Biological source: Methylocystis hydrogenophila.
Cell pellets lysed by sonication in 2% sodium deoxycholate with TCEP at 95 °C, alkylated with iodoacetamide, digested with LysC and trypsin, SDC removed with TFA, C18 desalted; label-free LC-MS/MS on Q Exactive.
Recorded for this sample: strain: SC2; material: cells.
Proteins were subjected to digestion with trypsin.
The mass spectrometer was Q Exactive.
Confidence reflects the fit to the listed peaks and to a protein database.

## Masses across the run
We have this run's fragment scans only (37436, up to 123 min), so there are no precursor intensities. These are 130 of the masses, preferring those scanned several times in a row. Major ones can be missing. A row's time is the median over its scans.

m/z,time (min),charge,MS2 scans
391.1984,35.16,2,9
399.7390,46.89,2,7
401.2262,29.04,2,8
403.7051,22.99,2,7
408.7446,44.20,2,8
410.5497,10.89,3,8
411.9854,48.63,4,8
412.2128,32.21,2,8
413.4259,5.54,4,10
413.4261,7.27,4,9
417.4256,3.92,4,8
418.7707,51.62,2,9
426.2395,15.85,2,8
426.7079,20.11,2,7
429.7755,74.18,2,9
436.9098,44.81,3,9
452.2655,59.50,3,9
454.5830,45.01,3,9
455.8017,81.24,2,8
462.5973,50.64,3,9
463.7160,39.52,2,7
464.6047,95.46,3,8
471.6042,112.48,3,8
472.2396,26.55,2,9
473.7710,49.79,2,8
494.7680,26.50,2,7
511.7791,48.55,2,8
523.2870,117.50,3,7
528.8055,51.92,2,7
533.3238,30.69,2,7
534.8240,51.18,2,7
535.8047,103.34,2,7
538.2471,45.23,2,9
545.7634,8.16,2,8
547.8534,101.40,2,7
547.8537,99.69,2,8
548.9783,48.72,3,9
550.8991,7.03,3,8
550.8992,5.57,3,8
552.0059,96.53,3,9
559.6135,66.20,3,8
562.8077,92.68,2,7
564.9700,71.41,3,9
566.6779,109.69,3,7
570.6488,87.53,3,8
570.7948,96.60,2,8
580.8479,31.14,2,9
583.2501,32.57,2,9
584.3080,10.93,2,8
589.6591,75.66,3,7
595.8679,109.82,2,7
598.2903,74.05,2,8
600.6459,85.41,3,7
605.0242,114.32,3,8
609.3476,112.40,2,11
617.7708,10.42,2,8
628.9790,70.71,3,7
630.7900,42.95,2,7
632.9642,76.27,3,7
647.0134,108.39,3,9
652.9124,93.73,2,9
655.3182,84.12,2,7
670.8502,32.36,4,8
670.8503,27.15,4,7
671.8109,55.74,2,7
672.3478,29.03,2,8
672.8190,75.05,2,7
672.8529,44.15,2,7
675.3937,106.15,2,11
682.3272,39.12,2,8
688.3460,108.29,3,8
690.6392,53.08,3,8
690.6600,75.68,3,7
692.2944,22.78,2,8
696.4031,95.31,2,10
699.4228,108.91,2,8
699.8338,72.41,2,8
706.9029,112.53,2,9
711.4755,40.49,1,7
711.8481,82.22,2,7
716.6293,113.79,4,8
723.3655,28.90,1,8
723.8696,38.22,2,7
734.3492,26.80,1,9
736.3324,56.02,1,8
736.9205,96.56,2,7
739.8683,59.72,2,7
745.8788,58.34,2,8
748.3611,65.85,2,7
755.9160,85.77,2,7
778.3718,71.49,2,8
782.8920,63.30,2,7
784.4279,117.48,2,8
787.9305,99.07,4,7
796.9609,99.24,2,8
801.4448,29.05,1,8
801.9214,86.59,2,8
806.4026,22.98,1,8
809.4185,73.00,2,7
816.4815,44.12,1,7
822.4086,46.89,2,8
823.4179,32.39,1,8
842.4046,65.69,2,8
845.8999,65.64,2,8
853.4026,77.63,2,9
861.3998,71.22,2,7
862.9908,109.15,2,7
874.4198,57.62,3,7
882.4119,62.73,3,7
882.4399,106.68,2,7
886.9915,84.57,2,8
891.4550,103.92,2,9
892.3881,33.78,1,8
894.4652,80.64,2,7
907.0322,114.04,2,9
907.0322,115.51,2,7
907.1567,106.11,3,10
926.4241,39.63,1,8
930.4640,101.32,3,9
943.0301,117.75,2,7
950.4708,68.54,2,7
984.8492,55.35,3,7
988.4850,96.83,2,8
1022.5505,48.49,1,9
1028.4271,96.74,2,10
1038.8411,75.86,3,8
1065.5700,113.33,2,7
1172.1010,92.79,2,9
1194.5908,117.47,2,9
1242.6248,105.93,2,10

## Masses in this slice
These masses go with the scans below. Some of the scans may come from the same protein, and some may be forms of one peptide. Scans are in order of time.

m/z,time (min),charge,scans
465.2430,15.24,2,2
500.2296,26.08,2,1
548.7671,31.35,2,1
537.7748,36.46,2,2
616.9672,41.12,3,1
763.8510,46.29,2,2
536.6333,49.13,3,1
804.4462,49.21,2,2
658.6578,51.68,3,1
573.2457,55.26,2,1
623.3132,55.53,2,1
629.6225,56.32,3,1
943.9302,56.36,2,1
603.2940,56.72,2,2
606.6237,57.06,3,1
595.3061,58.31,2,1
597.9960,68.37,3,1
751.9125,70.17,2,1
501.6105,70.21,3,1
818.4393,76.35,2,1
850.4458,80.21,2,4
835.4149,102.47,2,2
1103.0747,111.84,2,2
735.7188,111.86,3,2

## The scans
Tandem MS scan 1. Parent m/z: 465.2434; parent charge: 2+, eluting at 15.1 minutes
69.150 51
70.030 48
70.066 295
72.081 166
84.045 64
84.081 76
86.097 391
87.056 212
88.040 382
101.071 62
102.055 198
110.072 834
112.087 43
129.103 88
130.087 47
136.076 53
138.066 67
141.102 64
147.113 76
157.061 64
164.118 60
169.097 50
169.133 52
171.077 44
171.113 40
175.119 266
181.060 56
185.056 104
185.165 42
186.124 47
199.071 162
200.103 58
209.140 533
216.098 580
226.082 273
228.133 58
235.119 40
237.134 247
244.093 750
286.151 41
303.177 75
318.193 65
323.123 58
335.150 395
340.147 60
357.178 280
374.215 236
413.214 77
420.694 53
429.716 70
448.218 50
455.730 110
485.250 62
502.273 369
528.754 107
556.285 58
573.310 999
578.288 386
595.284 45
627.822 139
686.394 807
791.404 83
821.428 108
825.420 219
What it could be:
* NELAQAQR (favoured)
* DQIAQAQR (outside chance)
More than one peptide fits the precursor and some of the fragments.
Ion assignments, assuming the first:
- imm E-H2O, 84.045
- imm L/I, 86.097
- a1, 87.056
- imm Q, 101.071
- imm E, 102.055
- imm R-NH3, 112.087
- y1, 175.119
- internal AQ, 200.103
- a2, 216.098
- b2-H2O, 226.082
- b2, 244.093
- y2-NH3, 286.151
- y2, 303.177
- b3-NH3, 340.147
- b3, 357.178
- y3, 374.215
- y4-NH3, 485.250
- y4, 502.273
- y5-NH3, 556.285
- y5, 573.310
- y6, 686.394

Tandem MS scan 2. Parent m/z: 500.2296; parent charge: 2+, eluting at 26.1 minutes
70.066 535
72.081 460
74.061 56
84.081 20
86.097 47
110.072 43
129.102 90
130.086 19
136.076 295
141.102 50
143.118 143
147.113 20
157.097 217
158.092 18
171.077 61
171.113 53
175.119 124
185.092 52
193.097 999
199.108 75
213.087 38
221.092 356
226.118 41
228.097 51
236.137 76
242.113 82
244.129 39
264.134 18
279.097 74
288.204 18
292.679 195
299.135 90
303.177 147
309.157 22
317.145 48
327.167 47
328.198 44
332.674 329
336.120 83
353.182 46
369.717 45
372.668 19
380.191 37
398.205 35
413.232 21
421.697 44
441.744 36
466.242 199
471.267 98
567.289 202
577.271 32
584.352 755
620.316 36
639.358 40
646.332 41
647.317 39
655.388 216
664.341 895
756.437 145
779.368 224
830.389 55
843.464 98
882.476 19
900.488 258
What it could be:
* GYDPTYGAR (secure)
Ion assignments:
- imm P, 70.066
- imm T, 74.061
- imm Y, 136.076
- y1-NH3, 158.092
- internal PT-CO, 171.113
- y1, 175.119
- internal DP-CO, 185.092
- a2, 193.097
- internal PT, 199.108
- internal DP, 213.087
- b2, 221.092
- internal YD, 279.097
- y3, 303.177
- y6(2+), 332.674
- b3, 336.120
- y4, 466.242
- y5, 567.289
- y6-H2O, 646.332
- y6-NH3, 647.317
- y6, 664.341
- y7, 779.368

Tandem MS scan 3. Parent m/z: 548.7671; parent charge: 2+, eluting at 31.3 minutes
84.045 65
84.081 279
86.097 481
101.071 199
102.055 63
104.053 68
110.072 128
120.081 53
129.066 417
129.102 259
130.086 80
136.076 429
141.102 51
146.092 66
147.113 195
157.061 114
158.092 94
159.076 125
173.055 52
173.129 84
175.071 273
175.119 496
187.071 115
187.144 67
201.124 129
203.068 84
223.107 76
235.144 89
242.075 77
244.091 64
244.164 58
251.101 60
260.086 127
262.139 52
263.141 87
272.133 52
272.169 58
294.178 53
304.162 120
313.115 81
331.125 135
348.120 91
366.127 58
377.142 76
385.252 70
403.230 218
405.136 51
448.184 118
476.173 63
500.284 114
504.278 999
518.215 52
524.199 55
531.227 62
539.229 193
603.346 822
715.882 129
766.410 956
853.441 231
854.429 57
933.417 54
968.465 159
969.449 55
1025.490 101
What it could be:
* AGDSYVTVER (secure)
Ion assignments:
- imm E-H2O, 84.045
- a2, 101.071
- imm E, 102.055
- b2, 129.066
- imm Y, 136.076
- y1-NH3, 158.092
- internal GD, 173.055
- internal VT-CO, 173.129
- internal DS-CO, 175.071
- y1, 175.119
- internal VT, 201.124
- internal DS, 203.068
- internal SY-CO, 223.107
- internal YV-CO, 235.144
- internal GDS-H2O, 242.075
- b3, 244.091
- internal SY, 251.101
- internal GDS, 260.086
- internal YV, 263.141
- y2, 304.162
- b4-H2O, 313.115
- b4, 331.125
- internal DSY-H2O, 348.120
- internal DSY, 366.127
- y3, 403.230
- b5-H2O, 476.173
- y4, 504.278
- y5, 603.346
- y6, 766.410
- y7, 853.441
- y8, 968.465
- y9, 1025.490

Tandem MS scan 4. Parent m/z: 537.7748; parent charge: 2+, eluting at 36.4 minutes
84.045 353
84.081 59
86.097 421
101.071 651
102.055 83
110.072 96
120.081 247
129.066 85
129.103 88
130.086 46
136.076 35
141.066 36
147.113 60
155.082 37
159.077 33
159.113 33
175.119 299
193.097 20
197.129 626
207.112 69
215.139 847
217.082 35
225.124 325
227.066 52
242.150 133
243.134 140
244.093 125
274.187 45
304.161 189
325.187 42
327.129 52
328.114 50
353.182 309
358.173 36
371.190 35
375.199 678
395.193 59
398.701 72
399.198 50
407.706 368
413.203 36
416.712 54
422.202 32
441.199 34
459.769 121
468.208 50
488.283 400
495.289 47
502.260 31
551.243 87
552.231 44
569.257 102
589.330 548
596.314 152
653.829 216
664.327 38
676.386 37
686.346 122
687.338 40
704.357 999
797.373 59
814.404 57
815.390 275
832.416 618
What it could be:
* ELQDTLAER (secure)
Ion assignments:
- imm E-H2O, 84.045
- imm L/I, 86.097
- imm Q, 101.071
- a1, 102.055
- y1, 175.119
- a2, 215.139
- internal DT, 217.082
- b2-H2O, 225.124
- internal LQ, 242.150
- b2, 243.134
- internal QD, 244.093
- y2, 304.161
- b3-H2O, 353.182
- y3-NH3, 358.173
- b3, 371.190
- y3, 375.199
- y7-H2O(2+), 407.706
- y7(2+), 416.712
- b4-H2O, 468.208
- y4, 488.283
- b5-H2O, 569.257
- y5, 589.330
- y6-H2O, 686.346
- y6, 704.357
- y7-H2O, 814.404
- y7-NH3, 815.390
- y7, 832.416

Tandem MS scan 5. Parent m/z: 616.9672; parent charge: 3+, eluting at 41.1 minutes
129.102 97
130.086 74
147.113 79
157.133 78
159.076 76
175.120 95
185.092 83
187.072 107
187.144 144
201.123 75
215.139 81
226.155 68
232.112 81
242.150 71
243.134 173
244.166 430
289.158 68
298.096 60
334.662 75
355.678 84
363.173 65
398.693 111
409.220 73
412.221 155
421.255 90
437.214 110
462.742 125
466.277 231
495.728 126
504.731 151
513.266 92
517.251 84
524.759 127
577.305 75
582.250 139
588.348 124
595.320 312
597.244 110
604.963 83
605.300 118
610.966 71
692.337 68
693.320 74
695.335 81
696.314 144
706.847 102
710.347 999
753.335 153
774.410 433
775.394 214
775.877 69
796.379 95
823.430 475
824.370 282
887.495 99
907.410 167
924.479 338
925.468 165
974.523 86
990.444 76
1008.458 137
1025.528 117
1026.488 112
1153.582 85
What it could be:
* GELHC[+57.0215]VGATTLN[+0.9840]EYRK (secure)
Ion assignments:
- y1-H2O, 129.102
- y1-NH3, 130.086
- y1, 147.113
- a2, 159.076
- b2, 187.072
- internal TL-CO, 187.144
- internal TL, 215.139
- internal EL, 243.134
- y4-H2O(2+), 289.158
- internal HC[+57.0215], 298.096
- y5(2+), 355.678
- a4, 409.220
- y6(2+), 412.221
- b4, 437.214
- y7(2+), 462.742
- y3, 466.277
- b10-H2O(2+), 504.731
- y8(2+), 513.266
- y13(3+), 517.251
- y4, 595.320
- b5, 597.244
- parent-H2O(3+), 610.966
- y5-H2O, 692.337
- y5-NH3, 693.320
- b6, 696.314
- y12(2+), 706.847
- y5, 710.347
- b7, 753.335
- a8, 796.379
- y6, 823.430
- b8, 824.370
- b9-H2O, 907.410
- y7, 924.479
- b10-H2O, 1008.458
- y8, 1025.528
- y10, 1153.582

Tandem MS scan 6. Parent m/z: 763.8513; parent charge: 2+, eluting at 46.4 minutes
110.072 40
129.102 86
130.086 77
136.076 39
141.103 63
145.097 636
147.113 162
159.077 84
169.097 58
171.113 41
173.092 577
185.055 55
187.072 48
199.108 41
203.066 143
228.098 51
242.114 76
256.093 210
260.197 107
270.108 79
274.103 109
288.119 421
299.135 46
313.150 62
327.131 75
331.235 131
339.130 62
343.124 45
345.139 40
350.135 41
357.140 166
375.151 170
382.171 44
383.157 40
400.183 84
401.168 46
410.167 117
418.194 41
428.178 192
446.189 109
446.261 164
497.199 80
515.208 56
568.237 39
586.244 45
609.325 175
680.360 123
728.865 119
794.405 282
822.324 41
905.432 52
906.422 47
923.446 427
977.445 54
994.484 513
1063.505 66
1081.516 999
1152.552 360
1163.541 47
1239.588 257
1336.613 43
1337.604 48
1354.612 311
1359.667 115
What it could be:
* TADSASAENAYDALK (secure)
Ion assignments:
- y1-H2O, 129.102
- y1-NH3, 130.086
- imm Y, 136.076
- a2, 145.097
- y1, 147.113
- internal SA, 159.077
- b2, 173.092
- internal DS-H2O, 185.055
- internal AD, 187.072
- internal DS, 203.066
- internal ADS-H2O, 256.093
- y2, 260.197
- b3-H2O, 270.108
- internal ADS, 274.103
- b3, 288.119
- y3, 331.235
- internal ADSA, 345.139
- internal AYD, 350.135
- b4-H2O, 357.140
- b4, 375.151
- a5, 418.194
- b5-H2O, 428.178
- b5, 446.189
- y4, 446.261
- b6-H2O, 515.208
- b7-H2O, 586.244
- y5, 609.325
- y6, 680.360
- y7, 794.405
- y8-H2O, 905.432
- y8-NH3, 906.422
- y8, 923.446
- y9, 994.484
- y10-H2O, 1063.505
- y10, 1081.516
- y11, 1152.552
- y12, 1239.588
- y13-H2O, 1336.613
- y13, 1354.612

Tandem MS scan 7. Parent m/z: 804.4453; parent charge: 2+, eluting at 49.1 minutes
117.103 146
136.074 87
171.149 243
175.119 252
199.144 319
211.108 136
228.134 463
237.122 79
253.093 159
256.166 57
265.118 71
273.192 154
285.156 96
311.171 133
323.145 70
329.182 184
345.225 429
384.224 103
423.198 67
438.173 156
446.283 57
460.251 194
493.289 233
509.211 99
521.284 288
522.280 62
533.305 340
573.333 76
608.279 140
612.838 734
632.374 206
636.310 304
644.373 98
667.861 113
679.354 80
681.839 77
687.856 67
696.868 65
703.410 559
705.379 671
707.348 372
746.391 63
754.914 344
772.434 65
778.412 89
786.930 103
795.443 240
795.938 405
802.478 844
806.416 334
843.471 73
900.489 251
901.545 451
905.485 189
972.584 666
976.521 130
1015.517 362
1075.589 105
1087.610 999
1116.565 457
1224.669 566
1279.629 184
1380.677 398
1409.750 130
What it could be:
* VVGQHDAVVAVSTAVR (secure)
Ion assignments:
- a2, 171.149
- y1, 175.119
- b2, 199.144
- internal HD, 253.093
- b3, 256.166
- internal VGQ, 285.156
- internal GQH, 323.145
- y3, 345.225
- b4, 384.224
- internal HDAV, 423.198
- internal GQHD, 438.173
- a5, 493.289
- b5, 521.284
- y5, 533.305
- y12(2+), 612.838
- y6, 632.374
- b6, 636.310
- b14(2+), 667.861
- a7, 679.354
- y14-NH3(2+), 696.868
- y7, 703.410
- y14(2+), 705.379
- b7, 707.348
- y15(2+), 754.914
- parent-H2O(2+), 795.443
- parent-NH3(2+), 795.938
- y8, 802.478
- b8, 806.416
- y9, 901.545
- b9, 905.485
- y10, 972.584
- b10, 976.521
- b11, 1075.589
- y11, 1087.610
- y12, 1224.669
- y14, 1409.750

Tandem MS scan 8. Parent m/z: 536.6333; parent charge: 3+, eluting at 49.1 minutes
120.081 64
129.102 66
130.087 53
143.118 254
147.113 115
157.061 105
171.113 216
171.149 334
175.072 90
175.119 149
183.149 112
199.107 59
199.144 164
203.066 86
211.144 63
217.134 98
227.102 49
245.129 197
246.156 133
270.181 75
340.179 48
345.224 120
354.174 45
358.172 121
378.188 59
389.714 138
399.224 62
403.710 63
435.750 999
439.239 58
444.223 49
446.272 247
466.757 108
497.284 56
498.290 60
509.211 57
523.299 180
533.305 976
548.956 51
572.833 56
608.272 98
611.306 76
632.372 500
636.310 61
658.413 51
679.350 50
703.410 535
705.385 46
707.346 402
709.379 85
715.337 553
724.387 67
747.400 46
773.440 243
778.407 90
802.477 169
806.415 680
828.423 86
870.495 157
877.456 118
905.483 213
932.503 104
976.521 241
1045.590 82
The same neutral mass as scan 7, in a different charge state and at about the same time. Shared peaks include scan 7's b10, y1, y3, y5, y6, y7, y8 and y14(2+).
What it could be:
* VVGQHDAVVAVSTAVR (secure)
Ion assignments:
- internal AV-CO, 143.118
- internal AV, 171.113
- a2, 171.149
- y1, 175.119
- b2, 199.144
- internal AVV, 270.181
- y3, 345.224
- b7(2+), 354.174
- b8(2+), 403.710
- y4, 446.272
- y5, 533.305
- y6, 632.372
- b6, 636.310
- a7, 679.350
- y7, 703.410
- y14(2+), 705.385
- b7, 707.346
- y8, 802.477
- b8, 806.415
- b9, 905.483
- b10, 976.521

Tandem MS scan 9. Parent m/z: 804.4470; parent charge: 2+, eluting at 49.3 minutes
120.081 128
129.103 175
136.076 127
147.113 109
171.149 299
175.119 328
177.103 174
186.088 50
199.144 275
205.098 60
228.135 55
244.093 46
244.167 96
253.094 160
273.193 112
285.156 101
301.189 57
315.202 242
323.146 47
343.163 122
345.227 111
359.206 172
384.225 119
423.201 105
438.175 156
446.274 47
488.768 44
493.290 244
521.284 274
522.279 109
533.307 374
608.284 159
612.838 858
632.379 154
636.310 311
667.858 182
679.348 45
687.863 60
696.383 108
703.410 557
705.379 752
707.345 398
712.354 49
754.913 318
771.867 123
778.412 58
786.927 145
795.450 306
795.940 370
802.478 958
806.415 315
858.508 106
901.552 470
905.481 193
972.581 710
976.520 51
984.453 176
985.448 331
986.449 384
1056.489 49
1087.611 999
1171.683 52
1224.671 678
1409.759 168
The same neutral mass as scan 8, in a different charge state and at about the same time. Recurring here: scan 8's y1, y3, y4, y5, y6, y7, y8 and y14(2+).
What it could be:
* VVGQHDAVVAVSTAVR (secure)
Ion assignments:
- a2, 171.149
- y1, 175.119
- internal GQ, 186.088
- b2, 199.144
- internal HD, 253.094
- internal VGQ, 285.156
- internal GQH, 323.146
- y3, 345.227
- b4, 384.225
- internal HDAV, 423.201
- internal GQHD, 438.175
- y4, 446.274
- b10(2+), 488.768
- a5, 493.290
- b5, 521.284
- y5, 533.307
- y12(2+), 612.838
- y6, 632.379
- b6, 636.310
- b14(2+), 667.858
- y7, 703.410
- y14(2+), 705.379
- b7, 707.345
- y15(2+), 754.913
- parent-H2O(2+), 795.450
- parent-NH3(2+), 795.940
- y8, 802.478
- b8, 806.415
- y9, 901.552
- b9, 905.481
- y10, 972.581
- b10, 976.520
- y11, 1087.611
- y12, 1224.671
- y14, 1409.759

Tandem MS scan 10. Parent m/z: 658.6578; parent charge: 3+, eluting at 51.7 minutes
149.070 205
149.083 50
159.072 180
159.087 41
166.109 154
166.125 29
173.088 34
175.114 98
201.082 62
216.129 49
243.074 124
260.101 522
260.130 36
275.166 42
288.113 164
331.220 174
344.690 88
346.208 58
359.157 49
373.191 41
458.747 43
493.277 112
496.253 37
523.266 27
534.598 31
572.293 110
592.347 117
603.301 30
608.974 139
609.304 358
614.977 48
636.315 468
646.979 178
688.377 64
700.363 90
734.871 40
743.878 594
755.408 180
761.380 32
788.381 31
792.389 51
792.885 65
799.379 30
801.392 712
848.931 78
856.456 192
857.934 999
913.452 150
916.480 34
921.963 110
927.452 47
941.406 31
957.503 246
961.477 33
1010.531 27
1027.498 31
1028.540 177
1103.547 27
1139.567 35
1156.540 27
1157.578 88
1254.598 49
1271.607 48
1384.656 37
What it could be:
* MQIDSKPEELDELDRR (secure)
Ion assignments:
- y2, 331.220
- y5(2+), 344.690
- b3, 373.191
- y7(2+), 458.747
- y8(2+), 523.266
- y13(3+), 534.598
- y14(3+), 572.293
- y15(3+), 614.977
- y10(2+), 636.315
- y5, 688.377
- y11(2+), 700.363
- y12-H2O(2+), 734.871
- y12(2+), 743.878
- y13-H2O(2+), 792.389
- y13-NH3(2+), 792.885
- y13(2+), 801.392
- y14-H2O(2+), 848.931
- y14(2+), 857.934
- y15-NH3(2+), 913.452
- y7, 916.480
- y15(2+), 921.963
- y10-NH3, 1254.598
Looks chimeric with: SAEATTYVFAGAK (2+), giving y4 346.208, b4 359.157, y5 493.277, y6 592.347, y7 755.408, y8 856.456, y9 957.503, y10 1028.540, y11 1157.578

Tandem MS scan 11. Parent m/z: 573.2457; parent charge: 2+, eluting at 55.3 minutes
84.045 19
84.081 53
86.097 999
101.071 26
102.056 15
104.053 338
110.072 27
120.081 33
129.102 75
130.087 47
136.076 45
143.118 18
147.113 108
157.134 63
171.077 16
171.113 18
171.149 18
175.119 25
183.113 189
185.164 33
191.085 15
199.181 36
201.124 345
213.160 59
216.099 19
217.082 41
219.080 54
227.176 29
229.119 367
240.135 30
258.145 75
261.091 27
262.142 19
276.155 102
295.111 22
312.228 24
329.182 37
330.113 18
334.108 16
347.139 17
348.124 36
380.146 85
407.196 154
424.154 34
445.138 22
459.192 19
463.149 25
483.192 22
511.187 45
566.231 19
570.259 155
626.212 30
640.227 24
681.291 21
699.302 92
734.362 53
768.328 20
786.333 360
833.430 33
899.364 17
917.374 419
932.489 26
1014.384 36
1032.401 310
What it could be:
* LDMSEYMEK (secure)
Ion assignments:
- imm E-H2O, 84.045
- imm K-NH3, 84.081
- imm L/I, 86.097
- imm E, 102.056
- imm M, 104.053
- y1-H2O, 129.102
- y1-NH3, 130.087
- imm Y, 136.076
- y1, 147.113
- internal MS-CO, 191.085
- a2, 201.124
- internal SE, 217.082
- internal MS, 219.080
- b2, 229.119
- y2-H2O, 258.145
- internal ME, 261.091
- y2, 276.155
- internal YM, 295.111
- internal MSE-H2O, 330.113
- internal DMS, 334.108
- internal MSE, 348.124
- internal SEY, 380.146
- y3, 407.196
- internal EYM, 424.154
- y7(2+), 459.192
- internal DMSE, 463.149
- internal MSEY, 511.187
- y4, 570.259
- y5-H2O, 681.291
- y5, 699.302
- y6-H2O, 768.328
- y6, 786.333
- y7-H2O, 899.364
- y7, 917.374
- y8-H2O, 1014.384
- y8, 1032.401

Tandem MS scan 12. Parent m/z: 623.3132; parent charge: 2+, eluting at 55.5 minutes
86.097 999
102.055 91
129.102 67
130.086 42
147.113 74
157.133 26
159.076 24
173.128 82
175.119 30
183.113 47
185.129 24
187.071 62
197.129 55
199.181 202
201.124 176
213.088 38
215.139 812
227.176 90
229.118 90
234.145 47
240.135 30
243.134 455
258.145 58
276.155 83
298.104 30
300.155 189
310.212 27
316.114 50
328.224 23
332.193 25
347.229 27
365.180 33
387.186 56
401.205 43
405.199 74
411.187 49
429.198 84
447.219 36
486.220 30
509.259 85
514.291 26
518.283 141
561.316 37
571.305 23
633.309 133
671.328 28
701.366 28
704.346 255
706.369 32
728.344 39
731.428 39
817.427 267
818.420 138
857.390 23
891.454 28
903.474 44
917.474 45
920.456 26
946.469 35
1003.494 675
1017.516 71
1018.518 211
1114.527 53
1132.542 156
What it could be:
* LEGELADLEEK (secure)
Ion assignments:
- imm L/I, 86.097
- imm E, 102.055
- y1-H2O, 129.102
- y1-NH3, 130.086
- y1, 147.113
- internal LA-CO, 157.133
- internal EG-CO, 159.076
- internal LA, 185.129
- internal EG, 187.071
- internal DL-CO, 201.124
- a2, 215.139
- internal DL, 229.118
- b2, 243.134
- y2-H2O, 258.145
- y2, 276.155
- internal EGE-H2O, 298.104
- b3, 300.155
- internal EGE, 316.114
- y3-H2O, 387.186
- a4, 401.205
- y3, 405.199
- b4-H2O, 411.187
- b4, 429.198
- y4, 518.283
- y5, 633.309
- y6, 704.346
- b7, 728.344
- y7, 817.427
- y8, 946.469
- y9, 1003.494
- y10-H2O, 1114.527
- y10, 1132.542
Looks chimeric with: LLTVEQIDANK (2+), giving b2 227.176, b3 328.224, y3 332.193, y4 447.219, y9 1017.516

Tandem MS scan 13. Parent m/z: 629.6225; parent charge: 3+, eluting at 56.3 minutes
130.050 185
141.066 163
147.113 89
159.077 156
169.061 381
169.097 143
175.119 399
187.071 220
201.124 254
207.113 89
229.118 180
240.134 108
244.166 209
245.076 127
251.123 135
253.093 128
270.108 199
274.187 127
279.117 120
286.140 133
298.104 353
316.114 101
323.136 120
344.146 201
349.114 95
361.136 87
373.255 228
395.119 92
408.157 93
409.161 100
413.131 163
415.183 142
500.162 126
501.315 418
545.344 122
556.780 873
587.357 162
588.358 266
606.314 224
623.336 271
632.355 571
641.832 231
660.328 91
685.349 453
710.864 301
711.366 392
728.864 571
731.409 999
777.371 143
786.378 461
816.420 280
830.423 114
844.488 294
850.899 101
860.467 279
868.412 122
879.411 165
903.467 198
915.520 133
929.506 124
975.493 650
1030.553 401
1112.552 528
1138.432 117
What it could be:
* EGEDSSAVHDEVMQVVR (secure)
Ion assignments:
- a2, 159.077
- b2-H2O, 169.061
- y1, 175.119
- b2, 187.071
- internal EV-CO, 201.124
- internal EV, 229.118
- internal ED, 245.076
- internal HD, 253.093
- y2, 274.187
- b3-H2O, 298.104
- b3, 316.114
- internal DEV, 344.146
- internal DSSA, 361.136
- y3, 373.255
- b4-H2O, 413.131
- b5-H2O, 500.162
- y4, 501.315
- y9(2+), 556.780
- y10(2+), 606.314
- y5, 632.355
- y11(2+), 641.832
- y12(2+), 685.349
- y13(2+), 728.864
- y14-H2O(2+), 777.371
- y14(2+), 786.378
- y15(2+), 850.899
- y7, 860.467
- y16(2+), 879.411
- y8, 975.493
- y9, 1112.552
- b11-H2O, 1138.432

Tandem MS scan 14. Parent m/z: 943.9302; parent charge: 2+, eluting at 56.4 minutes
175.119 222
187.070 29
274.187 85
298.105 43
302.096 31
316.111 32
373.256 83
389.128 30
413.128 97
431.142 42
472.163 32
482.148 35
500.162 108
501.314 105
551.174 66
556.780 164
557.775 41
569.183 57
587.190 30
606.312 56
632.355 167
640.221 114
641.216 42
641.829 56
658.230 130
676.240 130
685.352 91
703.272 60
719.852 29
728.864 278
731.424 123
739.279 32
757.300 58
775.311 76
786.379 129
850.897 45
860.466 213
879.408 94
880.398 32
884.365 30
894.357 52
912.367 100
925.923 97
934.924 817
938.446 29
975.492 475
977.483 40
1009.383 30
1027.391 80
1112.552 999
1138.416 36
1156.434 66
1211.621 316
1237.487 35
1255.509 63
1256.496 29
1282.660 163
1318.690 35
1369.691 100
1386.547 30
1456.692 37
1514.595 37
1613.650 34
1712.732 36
Same neutral mass as scan 13, in a different charge state and at about the same time. Shared peaks include that scan's y9(2+), y10(2+), y11(2+), y12(2+), y13(2+), y14(2+), y15(2+) and y16(2+).
What it could be:
* EGEDSSAVHDEVMQVVR (secure)
Ion assignments:
- y1, 175.119
- b2, 187.070
- y2, 274.187
- b3-H2O, 298.105
- internal GED, 302.096
- b3, 316.111
- y3, 373.256
- internal GEDS, 389.128
- b4-H2O, 413.128
- b4, 431.142
- b5-H2O, 500.162
- y4, 501.314
- y9(2+), 556.780
- b6-H2O, 587.190
- y10(2+), 606.312
- y5, 632.355
- y11(2+), 641.829
- b7-H2O, 658.230
- b7, 676.240
- y12(2+), 685.352
- y13-H2O(2+), 719.852
- y13(2+), 728.864
- y6, 731.424
- b8-H2O, 757.300
- b8, 775.311
- y14(2+), 786.379
- y15(2+), 850.897
- y7, 860.466
- y16(2+), 879.408
- b9-H2O, 894.357
- b9, 912.367
- parent-H2O(2+), 934.924
- y8, 975.492
- b10-H2O, 1009.383
- b10, 1027.391
- y9, 1112.552
- b11-H2O, 1138.416
- b11, 1156.434
- y10, 1211.621
- b12-H2O, 1237.487
- b12, 1255.509
- y11, 1282.660
- y12, 1369.691
- b13, 1386.547
- b14, 1514.595
- b16, 1712.732

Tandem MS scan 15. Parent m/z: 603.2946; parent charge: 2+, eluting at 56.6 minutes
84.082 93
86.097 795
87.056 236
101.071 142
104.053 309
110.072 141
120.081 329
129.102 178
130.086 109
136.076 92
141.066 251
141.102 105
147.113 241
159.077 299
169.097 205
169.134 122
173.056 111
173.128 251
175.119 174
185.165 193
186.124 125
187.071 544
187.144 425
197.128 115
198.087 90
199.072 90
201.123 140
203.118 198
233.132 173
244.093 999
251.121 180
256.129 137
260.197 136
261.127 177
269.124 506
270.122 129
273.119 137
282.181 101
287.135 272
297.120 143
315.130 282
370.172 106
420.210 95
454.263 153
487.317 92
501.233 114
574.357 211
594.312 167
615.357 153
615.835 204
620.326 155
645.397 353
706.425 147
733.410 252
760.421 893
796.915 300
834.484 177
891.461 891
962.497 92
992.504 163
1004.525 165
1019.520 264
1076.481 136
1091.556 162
What it could be:
* ADGAMDASNLLK (secure)
Ion assignments:
- imm K-NH3, 84.082
- imm L/I, 86.097
- imm N, 87.056
- imm M, 104.053
- y1-H2O, 129.102
- y1-NH3, 130.086
- y1, 147.113
- a2, 159.077
- internal DG, 173.056
- b2, 187.071
- b3, 244.093
- y2, 260.197
- internal ASN, 273.119
- a4, 287.135
- b4-H2O, 297.120
- b4, 315.130
- y5, 574.357
- y6, 645.397
- y7, 760.421
- y8, 891.461
- y9, 962.497
- y10, 1019.520

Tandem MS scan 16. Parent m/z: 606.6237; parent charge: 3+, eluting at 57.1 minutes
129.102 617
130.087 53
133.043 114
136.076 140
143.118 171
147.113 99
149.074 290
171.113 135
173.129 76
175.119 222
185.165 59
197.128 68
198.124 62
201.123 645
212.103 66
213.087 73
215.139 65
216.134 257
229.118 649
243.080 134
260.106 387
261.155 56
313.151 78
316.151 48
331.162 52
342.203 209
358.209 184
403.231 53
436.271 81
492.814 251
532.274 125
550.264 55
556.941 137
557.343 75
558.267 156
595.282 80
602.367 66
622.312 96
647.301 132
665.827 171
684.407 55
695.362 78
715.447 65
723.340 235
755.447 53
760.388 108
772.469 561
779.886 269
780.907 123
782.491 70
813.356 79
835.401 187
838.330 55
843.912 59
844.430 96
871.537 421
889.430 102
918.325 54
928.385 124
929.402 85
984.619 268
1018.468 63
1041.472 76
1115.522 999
Compared with scan 10, the neutral mass is about 156.10 Da lighter. Moved by the same mass, divided by the ion's charge: that scan's y2 to 175.119 (y1 here), y5 to 532.274 (y4 here), y7 to 760.388 (y6 here), y10(2+) to 558.267 (y9(2+) here), y11(2+) to 622.312 (y10(2+) here).
What it could be:
* MQIDSKPEELDELDR (secure)
Ion assignments:
- y1, 175.119
- b2-NH3, 243.080
- b2, 260.106
- internal DSK-H2O, 313.151
- internal IDS, 316.151
- internal DSK, 331.162
- y3, 403.231
- y4, 532.274
- y9(2+), 558.267
- y10(2+), 622.312
- y5, 647.301
- y11(2+), 665.827
- y12(2+), 723.340
- y6, 760.388
- y13(2+), 779.886
- y14-NH3(2+), 835.401
- y14(2+), 843.912
- y7, 889.430
- y8, 1018.468
- y9, 1115.522

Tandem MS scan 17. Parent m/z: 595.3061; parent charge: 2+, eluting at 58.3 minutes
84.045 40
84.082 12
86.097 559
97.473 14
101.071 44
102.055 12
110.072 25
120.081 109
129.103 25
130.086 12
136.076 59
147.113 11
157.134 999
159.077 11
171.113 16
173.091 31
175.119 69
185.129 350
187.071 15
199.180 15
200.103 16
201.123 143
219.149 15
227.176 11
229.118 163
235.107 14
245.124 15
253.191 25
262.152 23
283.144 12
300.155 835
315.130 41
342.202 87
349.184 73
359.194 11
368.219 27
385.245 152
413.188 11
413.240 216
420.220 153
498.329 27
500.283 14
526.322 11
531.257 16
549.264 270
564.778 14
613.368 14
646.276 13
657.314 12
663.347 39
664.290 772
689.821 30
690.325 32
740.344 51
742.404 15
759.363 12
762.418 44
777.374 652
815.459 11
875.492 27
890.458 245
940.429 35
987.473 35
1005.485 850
What it could be:
* AIDLIDEASSR (secure)
Ion assignments:
- imm E-H2O, 84.045
- imm L/I, 86.097
- imm E, 102.055
- a2, 157.134
- internal AS, 159.077
- y1, 175.119
- b2, 185.129
- internal LI-CO, 199.180
- internal ID-CO, 201.123
- internal LI, 227.176
- internal ID, 229.118
- y2-NH3, 245.124
- y2, 262.152
- b3, 300.155
- internal IDL, 342.202
- y3, 349.184
- a4, 385.245
- b4, 413.240
- y4, 420.220
- a5, 498.329
- b5, 526.322
- y5-H2O, 531.257
- y5, 549.264
- y6-H2O, 646.276
- y6, 664.290
- y7-H2O, 759.363
- y7, 777.374
- y8, 890.458
- y9-H2O, 987.473
- y9, 1005.485

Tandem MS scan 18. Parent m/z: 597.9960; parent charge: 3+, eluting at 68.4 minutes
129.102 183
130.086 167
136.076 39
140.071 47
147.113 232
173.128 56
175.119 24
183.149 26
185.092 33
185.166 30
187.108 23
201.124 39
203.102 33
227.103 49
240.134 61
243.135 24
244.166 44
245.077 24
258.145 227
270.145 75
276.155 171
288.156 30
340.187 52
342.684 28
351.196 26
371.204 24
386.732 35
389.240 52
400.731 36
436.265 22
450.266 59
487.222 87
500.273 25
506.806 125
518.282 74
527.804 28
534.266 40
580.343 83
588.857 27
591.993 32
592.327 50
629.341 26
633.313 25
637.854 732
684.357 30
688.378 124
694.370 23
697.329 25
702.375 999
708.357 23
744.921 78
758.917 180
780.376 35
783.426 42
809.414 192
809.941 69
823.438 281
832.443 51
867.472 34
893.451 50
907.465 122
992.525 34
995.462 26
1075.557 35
What it could be:
* RRPYQVVLFDEIEK (secure)
Ion assignments:
- y1-H2O, 129.102
- y1-NH3, 130.086
- imm Y, 136.076
- y1, 147.113
- internal EI, 243.135
- internal DE, 245.077
- y2-H2O, 258.145
- y2, 276.155
- b5-NH3(2+), 342.684
- b5(2+), 351.196
- y3, 389.240
- b6(2+), 400.731
- b7(2+), 450.266
- y4-H2O, 500.273
- b8(2+), 506.806
- y4, 518.282
- b9(2+), 580.343
- parent-H2O(3+), 591.993
- parent-NH3(3+), 592.327
- b10-NH3(2+), 629.341
- y5, 633.313
- b10(2+), 637.854
- b5-NH3, 684.357
- b11(2+), 702.375
- b12(2+), 758.917
- y6, 780.376
- b6-NH3, 783.426
- b13(2+), 823.438
- y8, 992.525

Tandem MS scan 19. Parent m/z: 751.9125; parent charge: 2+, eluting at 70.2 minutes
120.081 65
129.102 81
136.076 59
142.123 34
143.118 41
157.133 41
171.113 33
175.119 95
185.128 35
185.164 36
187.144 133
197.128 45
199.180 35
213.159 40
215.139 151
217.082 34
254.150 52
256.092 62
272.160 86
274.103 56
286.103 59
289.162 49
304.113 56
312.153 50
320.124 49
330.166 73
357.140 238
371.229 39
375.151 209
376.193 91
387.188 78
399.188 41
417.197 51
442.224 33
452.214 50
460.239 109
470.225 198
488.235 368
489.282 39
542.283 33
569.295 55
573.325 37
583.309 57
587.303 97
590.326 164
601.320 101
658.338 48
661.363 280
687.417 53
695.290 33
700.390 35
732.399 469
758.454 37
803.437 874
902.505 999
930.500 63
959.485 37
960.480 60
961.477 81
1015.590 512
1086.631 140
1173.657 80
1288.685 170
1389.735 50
What it could be:
* ITDSAIVAAATLSNR (secure)
Ion assignments:
- internal VA-CO, 143.118
- internal AI-CO, 157.133
- internal VA, 171.113
- y1, 175.119
- internal AI, 185.128
- internal IV-CO, 185.164
- a2, 187.144
- b2-H2O, 197.128
- internal IV, 213.159
- b2, 215.139
- internal TD, 217.082
- internal SAI-H2O, 254.150
- internal DSA-H2O, 256.092
- internal SAI, 272.160
- internal DSA, 274.103
- internal TDS-H2O, 286.103
- y2, 289.162
- internal TDS, 304.113
- b3-H2O, 312.153
- b3, 330.166
- internal SAIV, 371.229
- internal TDSA, 375.151
- y3, 376.193
- internal DSAI, 387.188
- b4-H2O, 399.188
- b4, 417.197
- a5, 460.239
- b5-H2O, 470.225
- b5, 488.235
- y4, 489.282
- a6, 573.325
- b6-H2O, 583.309
- y5, 590.326
- b6, 601.320
- y6, 661.363
- b7, 700.390
- y7, 732.399
- y8, 803.437
- y9, 902.505
- y10, 1015.590
- y11, 1086.631
- y12, 1173.657
- y13, 1288.685
- y14, 1389.735

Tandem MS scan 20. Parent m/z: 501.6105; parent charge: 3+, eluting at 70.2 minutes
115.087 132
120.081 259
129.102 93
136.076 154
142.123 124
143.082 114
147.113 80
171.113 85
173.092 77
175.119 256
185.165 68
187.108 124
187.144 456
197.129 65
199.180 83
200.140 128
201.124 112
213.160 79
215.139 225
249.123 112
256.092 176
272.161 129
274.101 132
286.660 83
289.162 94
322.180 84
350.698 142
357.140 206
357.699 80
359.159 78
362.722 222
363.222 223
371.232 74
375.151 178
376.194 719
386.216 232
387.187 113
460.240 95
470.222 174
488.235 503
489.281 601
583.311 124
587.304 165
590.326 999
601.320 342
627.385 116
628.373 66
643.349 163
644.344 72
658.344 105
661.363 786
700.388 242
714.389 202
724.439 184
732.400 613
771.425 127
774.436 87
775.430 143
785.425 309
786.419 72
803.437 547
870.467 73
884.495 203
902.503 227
Same neutral mass as scan 19, in a different charge state and at about the same time. Shared peaks include scan 19's y2, y3, y4, y5, y6, y7, y8 and y9.
What it could be:
* ITDSAIVAAATLSNR (secure)
Ion assignments:
- internal AA-CO, 115.087
- internal AA, 143.082
- internal VA, 171.113
- internal AT, 173.092
- y1, 175.119
- internal IV-CO, 185.165
- a2, 187.144
- b2-H2O, 197.129
- internal LS, 201.124
- internal IV, 213.160
- b2, 215.139
- internal DSA-H2O, 256.092
- internal SAI, 272.161
- internal DSA, 274.101
- y5-H2O(2+), 286.660
- y2, 289.162
- y6-H2O(2+), 322.180
- y7-H2O(2+), 357.699
- internal SAIV, 371.232
- internal TDSA, 375.151
- y3, 376.194
- internal DSAI, 387.187
- a5, 460.240
- b5-H2O, 470.222
- b5, 488.235
- y4, 489.281
- b6-H2O, 583.311
- y5, 590.326
- b6, 601.320
- y6-H2O, 643.349
- y6, 661.363
- b7, 700.388
- y7-H2O, 714.389
- y7, 732.400
- b8, 771.425
- y8-H2O, 785.425
- y8, 803.437
- y9-H2O, 884.495
- y9, 902.503

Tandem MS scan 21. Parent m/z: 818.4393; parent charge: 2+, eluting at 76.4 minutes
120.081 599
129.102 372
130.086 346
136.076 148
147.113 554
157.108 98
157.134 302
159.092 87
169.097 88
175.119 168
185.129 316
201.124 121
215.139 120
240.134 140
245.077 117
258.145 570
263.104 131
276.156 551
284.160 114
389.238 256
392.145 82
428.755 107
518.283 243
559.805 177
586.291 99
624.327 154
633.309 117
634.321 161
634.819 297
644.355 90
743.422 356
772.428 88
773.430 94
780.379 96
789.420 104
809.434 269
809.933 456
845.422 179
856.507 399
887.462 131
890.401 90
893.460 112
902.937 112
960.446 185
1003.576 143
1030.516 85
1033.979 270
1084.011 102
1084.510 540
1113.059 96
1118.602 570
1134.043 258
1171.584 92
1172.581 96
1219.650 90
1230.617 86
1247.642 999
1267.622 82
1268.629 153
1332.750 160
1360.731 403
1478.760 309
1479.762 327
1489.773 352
Compared with scan 18, the neutral mass is about 156.10 Da lighter. Recurring here: that scan's y1, y2, y3, y4, y5 and y6. Moved by the same mass, divided by the ion's charge: scan 18's b8(2+) to 428.755 (b7(2+) here), b10(2+) to 559.805 (b9(2+) here), b11(2+) to 624.327 (b10(2+) here).
What it could be:
* RPYQVVLFDEIEK (secure)
Ion assignments:
- imm F, 120.081
- y1-H2O, 129.102
- y1-NH3, 130.086
- imm Y, 136.076
- y1, 147.113
- internal DE, 245.077
- y2-H2O, 258.145
- internal FD, 263.104
- y2, 276.156
- y3, 389.238
- internal FDE, 392.145
- b7(2+), 428.755
- y4, 518.283
- b9(2+), 559.805
- b10(2+), 624.327
- y5, 633.309
- b5, 644.355
- b6, 743.422
- y6, 780.379
- parent-H2O(2+), 809.434
- parent-NH3(2+), 809.933
- b7, 856.507
- y7, 893.460
- b8, 1003.576
- b9, 1118.602
- y10, 1219.650
- b10-NH3, 1230.617
- b10, 1247.642
- b11, 1360.731
- y12, 1479.762
- b12, 1489.773

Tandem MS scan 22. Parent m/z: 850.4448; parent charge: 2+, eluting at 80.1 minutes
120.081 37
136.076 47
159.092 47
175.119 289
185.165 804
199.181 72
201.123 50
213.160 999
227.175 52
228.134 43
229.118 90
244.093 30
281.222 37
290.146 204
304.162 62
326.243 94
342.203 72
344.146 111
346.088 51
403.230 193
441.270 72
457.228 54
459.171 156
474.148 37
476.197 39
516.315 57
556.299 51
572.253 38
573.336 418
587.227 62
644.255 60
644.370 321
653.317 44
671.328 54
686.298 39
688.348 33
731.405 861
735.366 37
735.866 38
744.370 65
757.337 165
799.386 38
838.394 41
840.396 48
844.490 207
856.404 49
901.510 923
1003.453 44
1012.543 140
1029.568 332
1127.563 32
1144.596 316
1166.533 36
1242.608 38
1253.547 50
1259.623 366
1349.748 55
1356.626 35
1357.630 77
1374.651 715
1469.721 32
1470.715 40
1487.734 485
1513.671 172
What it could be:
* VLLDDDQGLSAGLIDR (secure)
Ion assignments:
- y1, 175.119
- a2, 185.165
- internal LL-CO, 199.181
- internal LS, 201.123
- b2, 213.160
- internal LL, 227.175
- internal LD, 229.118
- internal DQ, 244.093
- y2, 290.146
- b3, 326.243
- internal LLD, 342.203
- internal LDD, 344.146
- internal DDD, 346.088
- y3, 403.230
- b4, 441.270
- internal LLDD, 457.228
- internal LDDD, 459.171
- internal DDDQ, 474.148
- y4, 516.315
- b5, 556.299
- y5, 573.336
- y6, 644.370
- b6-H2O, 653.317
- b6, 671.328
- y7, 731.405
- y14-H2O(2+), 735.366
- y14-H2O(2+) isotope, 735.866
- y14(2+), 744.370
- b7, 799.386
- b8-H2O, 838.394
- y8, 844.490
- b8, 856.404
- y9, 901.510
- y10-NH3, 1012.543
- y10, 1029.568
- b11, 1127.563
- y11, 1144.596
- y12-NH3, 1242.608
- y12, 1259.623
- y13-NH3, 1357.630
- y13, 1374.651
- y14-H2O, 1469.721
- y14-NH3, 1470.715
- y14, 1487.734

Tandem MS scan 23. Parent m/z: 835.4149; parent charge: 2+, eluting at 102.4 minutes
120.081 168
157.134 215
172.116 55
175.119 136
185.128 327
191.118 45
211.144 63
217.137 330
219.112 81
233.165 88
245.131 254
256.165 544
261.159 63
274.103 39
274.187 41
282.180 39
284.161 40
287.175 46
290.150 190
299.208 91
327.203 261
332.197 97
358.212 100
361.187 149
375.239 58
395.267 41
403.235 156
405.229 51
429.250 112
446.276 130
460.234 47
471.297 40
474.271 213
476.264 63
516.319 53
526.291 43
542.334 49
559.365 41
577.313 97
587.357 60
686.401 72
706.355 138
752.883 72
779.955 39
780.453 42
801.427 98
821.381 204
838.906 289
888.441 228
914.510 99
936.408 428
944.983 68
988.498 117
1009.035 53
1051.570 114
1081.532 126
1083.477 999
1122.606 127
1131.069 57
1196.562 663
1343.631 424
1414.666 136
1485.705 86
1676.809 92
What it could be:
* ALAAFLFDDETAMVR (secure)
Ion assignments:
- imm F, 120.081
- a2, 157.134
- y1, 175.119
- b2, 185.128
- internal AF-CO, 191.118
- internal AF, 219.112
- internal FL-CO, 233.165
- b3, 256.165
- internal FL, 261.159
- y2, 274.187
- internal AAF, 290.150
- a4, 299.208
- b4, 327.203
- internal AFL, 332.197
- internal LAAF, 403.235
- y3, 405.229
- a5, 446.276
- b5, 474.271
- y4, 476.264
- y5, 577.313
- b6, 587.357
- y6, 706.355
- y7, 821.381
- y8, 936.408
- y9, 1083.477
- y10, 1196.562
- y11, 1343.631
- y12, 1414.666
- y13, 1485.705

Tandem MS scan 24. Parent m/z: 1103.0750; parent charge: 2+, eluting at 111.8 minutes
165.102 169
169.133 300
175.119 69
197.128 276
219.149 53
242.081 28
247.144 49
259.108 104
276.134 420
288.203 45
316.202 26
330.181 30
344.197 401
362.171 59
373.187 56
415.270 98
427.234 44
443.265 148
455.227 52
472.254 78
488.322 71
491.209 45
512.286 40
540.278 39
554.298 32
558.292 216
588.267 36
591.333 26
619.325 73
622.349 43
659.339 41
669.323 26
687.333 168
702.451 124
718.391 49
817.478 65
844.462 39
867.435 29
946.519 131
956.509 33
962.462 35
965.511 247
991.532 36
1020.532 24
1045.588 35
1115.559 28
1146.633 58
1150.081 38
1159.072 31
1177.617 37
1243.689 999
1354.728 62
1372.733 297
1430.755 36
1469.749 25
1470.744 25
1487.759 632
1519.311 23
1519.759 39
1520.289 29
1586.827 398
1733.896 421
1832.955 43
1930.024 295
What it could be:
* FQPVFVDEPTVEDTISILR (secure)
Ion assignments:
- internal PV-CO, 169.133
- y1, 175.119
- internal PV, 197.128
- internal VF-CO, 219.149
- internal VF, 247.144
- b2-NH3, 259.108
- b2, 276.134
- y2, 288.203
- internal PVF, 344.197
- internal FVD, 362.171
- b3, 373.187
- internal PVFV, 443.265
- b4-NH3, 455.227
- b4, 472.254
- y4, 488.322
- internal PVFVD, 558.292
- a5, 591.333
- b5, 619.325
- y11(2+), 622.349
- internal PVFVDE, 687.333
- y6, 702.451
- b6, 718.391
- y7, 817.478
- y8, 946.519
- y17-H2O(2+), 956.509
- b8, 962.462
- y17(2+), 965.511
- y18-H2O(2+), 1020.532
- y9, 1045.588
- y10, 1146.633
- y11, 1243.689
- y12-H2O, 1354.728
- y12, 1372.733
- y13-H2O, 1469.749
- y13-NH3, 1470.744
- y13, 1487.759
- y14, 1586.827
- y15, 1733.896
- y16, 1832.955
- y17, 1930.024

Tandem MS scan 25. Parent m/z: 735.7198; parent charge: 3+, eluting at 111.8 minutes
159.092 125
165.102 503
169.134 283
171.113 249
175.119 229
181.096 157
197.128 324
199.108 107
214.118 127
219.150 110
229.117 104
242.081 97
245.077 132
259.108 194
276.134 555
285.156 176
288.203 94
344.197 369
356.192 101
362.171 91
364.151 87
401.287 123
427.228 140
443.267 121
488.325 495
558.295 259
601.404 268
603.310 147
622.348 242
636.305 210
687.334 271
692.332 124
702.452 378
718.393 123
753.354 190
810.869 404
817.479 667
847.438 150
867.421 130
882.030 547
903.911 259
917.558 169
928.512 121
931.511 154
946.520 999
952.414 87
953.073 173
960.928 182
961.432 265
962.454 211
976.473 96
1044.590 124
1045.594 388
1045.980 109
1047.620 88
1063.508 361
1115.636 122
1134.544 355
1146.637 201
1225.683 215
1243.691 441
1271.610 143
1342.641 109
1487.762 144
Same neutral mass as scan 24, at another charge and at about the same time. Recurring here: that scan's y6, y7, y8, y9, y10, y11, y11(2+) and y13.
What it could be:
* FQPVFVDEPTVEDTISILR (secure)
Ion assignments:
- internal PV-CO, 169.134
- internal PT-CO, 171.113
- y1, 175.119
- internal PT-H2O, 181.096
- internal PV, 197.128
- internal PT, 199.108
- internal VE, 229.117
- internal DE, 245.077
- b2-NH3, 259.108
- b2, 276.134
- y2, 288.203
- internal PVF, 344.197
- internal FVD, 362.171
- y3, 401.287
- internal PVFV, 443.267
- y4, 488.325
- internal PVFVD, 558.295
- y5, 601.404
- y11(2+), 622.348
- internal PVFVDE, 687.334
- y6, 702.452
- b6, 718.393
- y7, 817.479
- y8-H2O, 928.512
- y8, 946.520
- b8, 962.454
- y9, 1045.594
- y10, 1146.637
- y11-H2O, 1225.683
- y11, 1243.691
- y13, 1487.762

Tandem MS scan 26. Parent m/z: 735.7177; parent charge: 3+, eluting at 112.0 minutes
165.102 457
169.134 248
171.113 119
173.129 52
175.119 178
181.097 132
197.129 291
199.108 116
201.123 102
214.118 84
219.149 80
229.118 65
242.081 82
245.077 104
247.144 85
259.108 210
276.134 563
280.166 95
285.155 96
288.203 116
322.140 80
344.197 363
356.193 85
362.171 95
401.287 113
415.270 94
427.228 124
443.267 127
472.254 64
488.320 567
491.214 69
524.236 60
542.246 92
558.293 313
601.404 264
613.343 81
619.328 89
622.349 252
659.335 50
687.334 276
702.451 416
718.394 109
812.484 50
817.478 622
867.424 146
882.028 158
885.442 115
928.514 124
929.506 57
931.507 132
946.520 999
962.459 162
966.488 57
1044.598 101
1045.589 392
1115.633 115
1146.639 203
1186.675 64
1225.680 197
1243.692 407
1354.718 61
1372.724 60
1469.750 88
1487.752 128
Same neutral mass as scan 24, in a different charge state and at about the same time. Recurring here: that scan's y7, y8, y9, y10, y11, y11(2+), y12 and y13.
What it could be:
* FQPVFVDEPTVEDTISILR (secure)
Ion assignments:
- internal PV-CO, 169.134
- internal PT-CO, 171.113
- internal TV-CO, 173.129
- y1, 175.119
- internal PT-H2O, 181.097
- internal PV, 197.129
- internal PT, 199.108
- internal TV, 201.123
- internal VF-CO, 219.149
- internal VE, 229.118
- internal DE, 245.077
- internal VF, 247.144
- b2-NH3, 259.108
- b2, 276.134
- y2, 288.203
- internal PVF, 344.197
- internal FVD, 362.171
- y3, 401.287
- internal PVFV, 443.267
- b4, 472.254
- y4, 488.320
- internal FVDE, 491.214
- internal PTVED, 542.246
- internal PVFVD, 558.293
- y5, 601.404
- y11-H2O(2+), 613.343
- b5, 619.328
- y11(2+), 622.349
- internal PVFVDE, 687.334
- y6, 702.451
- b6, 718.394
- y7, 817.478
- y8-H2O, 928.514
- y8, 946.520
- b8, 962.459
- y9, 1045.589
- y10, 1146.639
- y11-H2O, 1225.680
- y11, 1243.692
- y12-H2O, 1354.718
- y12, 1372.724
- y13-H2O, 1469.750
- y13, 1487.752

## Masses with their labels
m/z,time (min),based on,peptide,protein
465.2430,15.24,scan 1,NELAQAQR (uncertain),"clpB, if the peptide is right"
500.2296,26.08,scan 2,GYDPTYGAR,clpB
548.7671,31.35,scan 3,AGDSYVTVER,clpB
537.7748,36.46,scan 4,ELQDTLAER,clpB
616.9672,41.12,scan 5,GELHC[+57.0215]VGATTLN[+0.9840]EYRK,clpB
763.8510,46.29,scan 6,TADSASAENAYDALK,clpB
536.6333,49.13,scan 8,VVGQHDAVVAVSTAVR,clpB
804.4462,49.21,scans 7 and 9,VVGQHDAVVAVSTAVR,clpB
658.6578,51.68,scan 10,MQIDSKPEELDELDRR,clpB
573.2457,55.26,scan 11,LDMSEYMEK,clpB
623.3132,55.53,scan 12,LEGELADLEEK,clpB
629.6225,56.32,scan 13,EGEDSSAVHDEVMQVVR,a variant or close relative of clpB
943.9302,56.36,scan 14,EGEDSSAVHDEVMQVVR,a variant or close relative of clpB
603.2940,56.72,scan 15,ADGAMDASNLLK,clpB
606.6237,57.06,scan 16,MQIDSKPEELDELDR,clpB
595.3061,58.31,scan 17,AIDLIDEASSR,clpB
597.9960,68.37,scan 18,RRPYQVVLFDEIEK,clpB
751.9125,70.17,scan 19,ITDSAIVAAATLSNR,clpB
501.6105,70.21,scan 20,ITDSAIVAAATLSNR,clpB
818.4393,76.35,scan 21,RPYQVVLFDEIEK,clpB
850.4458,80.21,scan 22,VLLDDDQGLSAGLIDR,clpB
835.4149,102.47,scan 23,ALAAFLFDDETAMVR,clpB
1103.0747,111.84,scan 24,FQPVFVDEPTVEDTISILR,clpB
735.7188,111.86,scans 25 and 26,FQPVFVDEPTVEDTISILR,clpB

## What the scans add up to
- Scans 2, 3, 4, 5, 6, 7, 8, 9, 10, 11, 12, 13, 14, 15, 16, 17, 18, 19, 20, 21, 22, 23, 24, 25 and 26: 19 peptides of Chaperone protein ClpB (clpB, A0A3G8M8C9, Methylocystis rosea) or of its close relatives. Scan 1 may belong here too.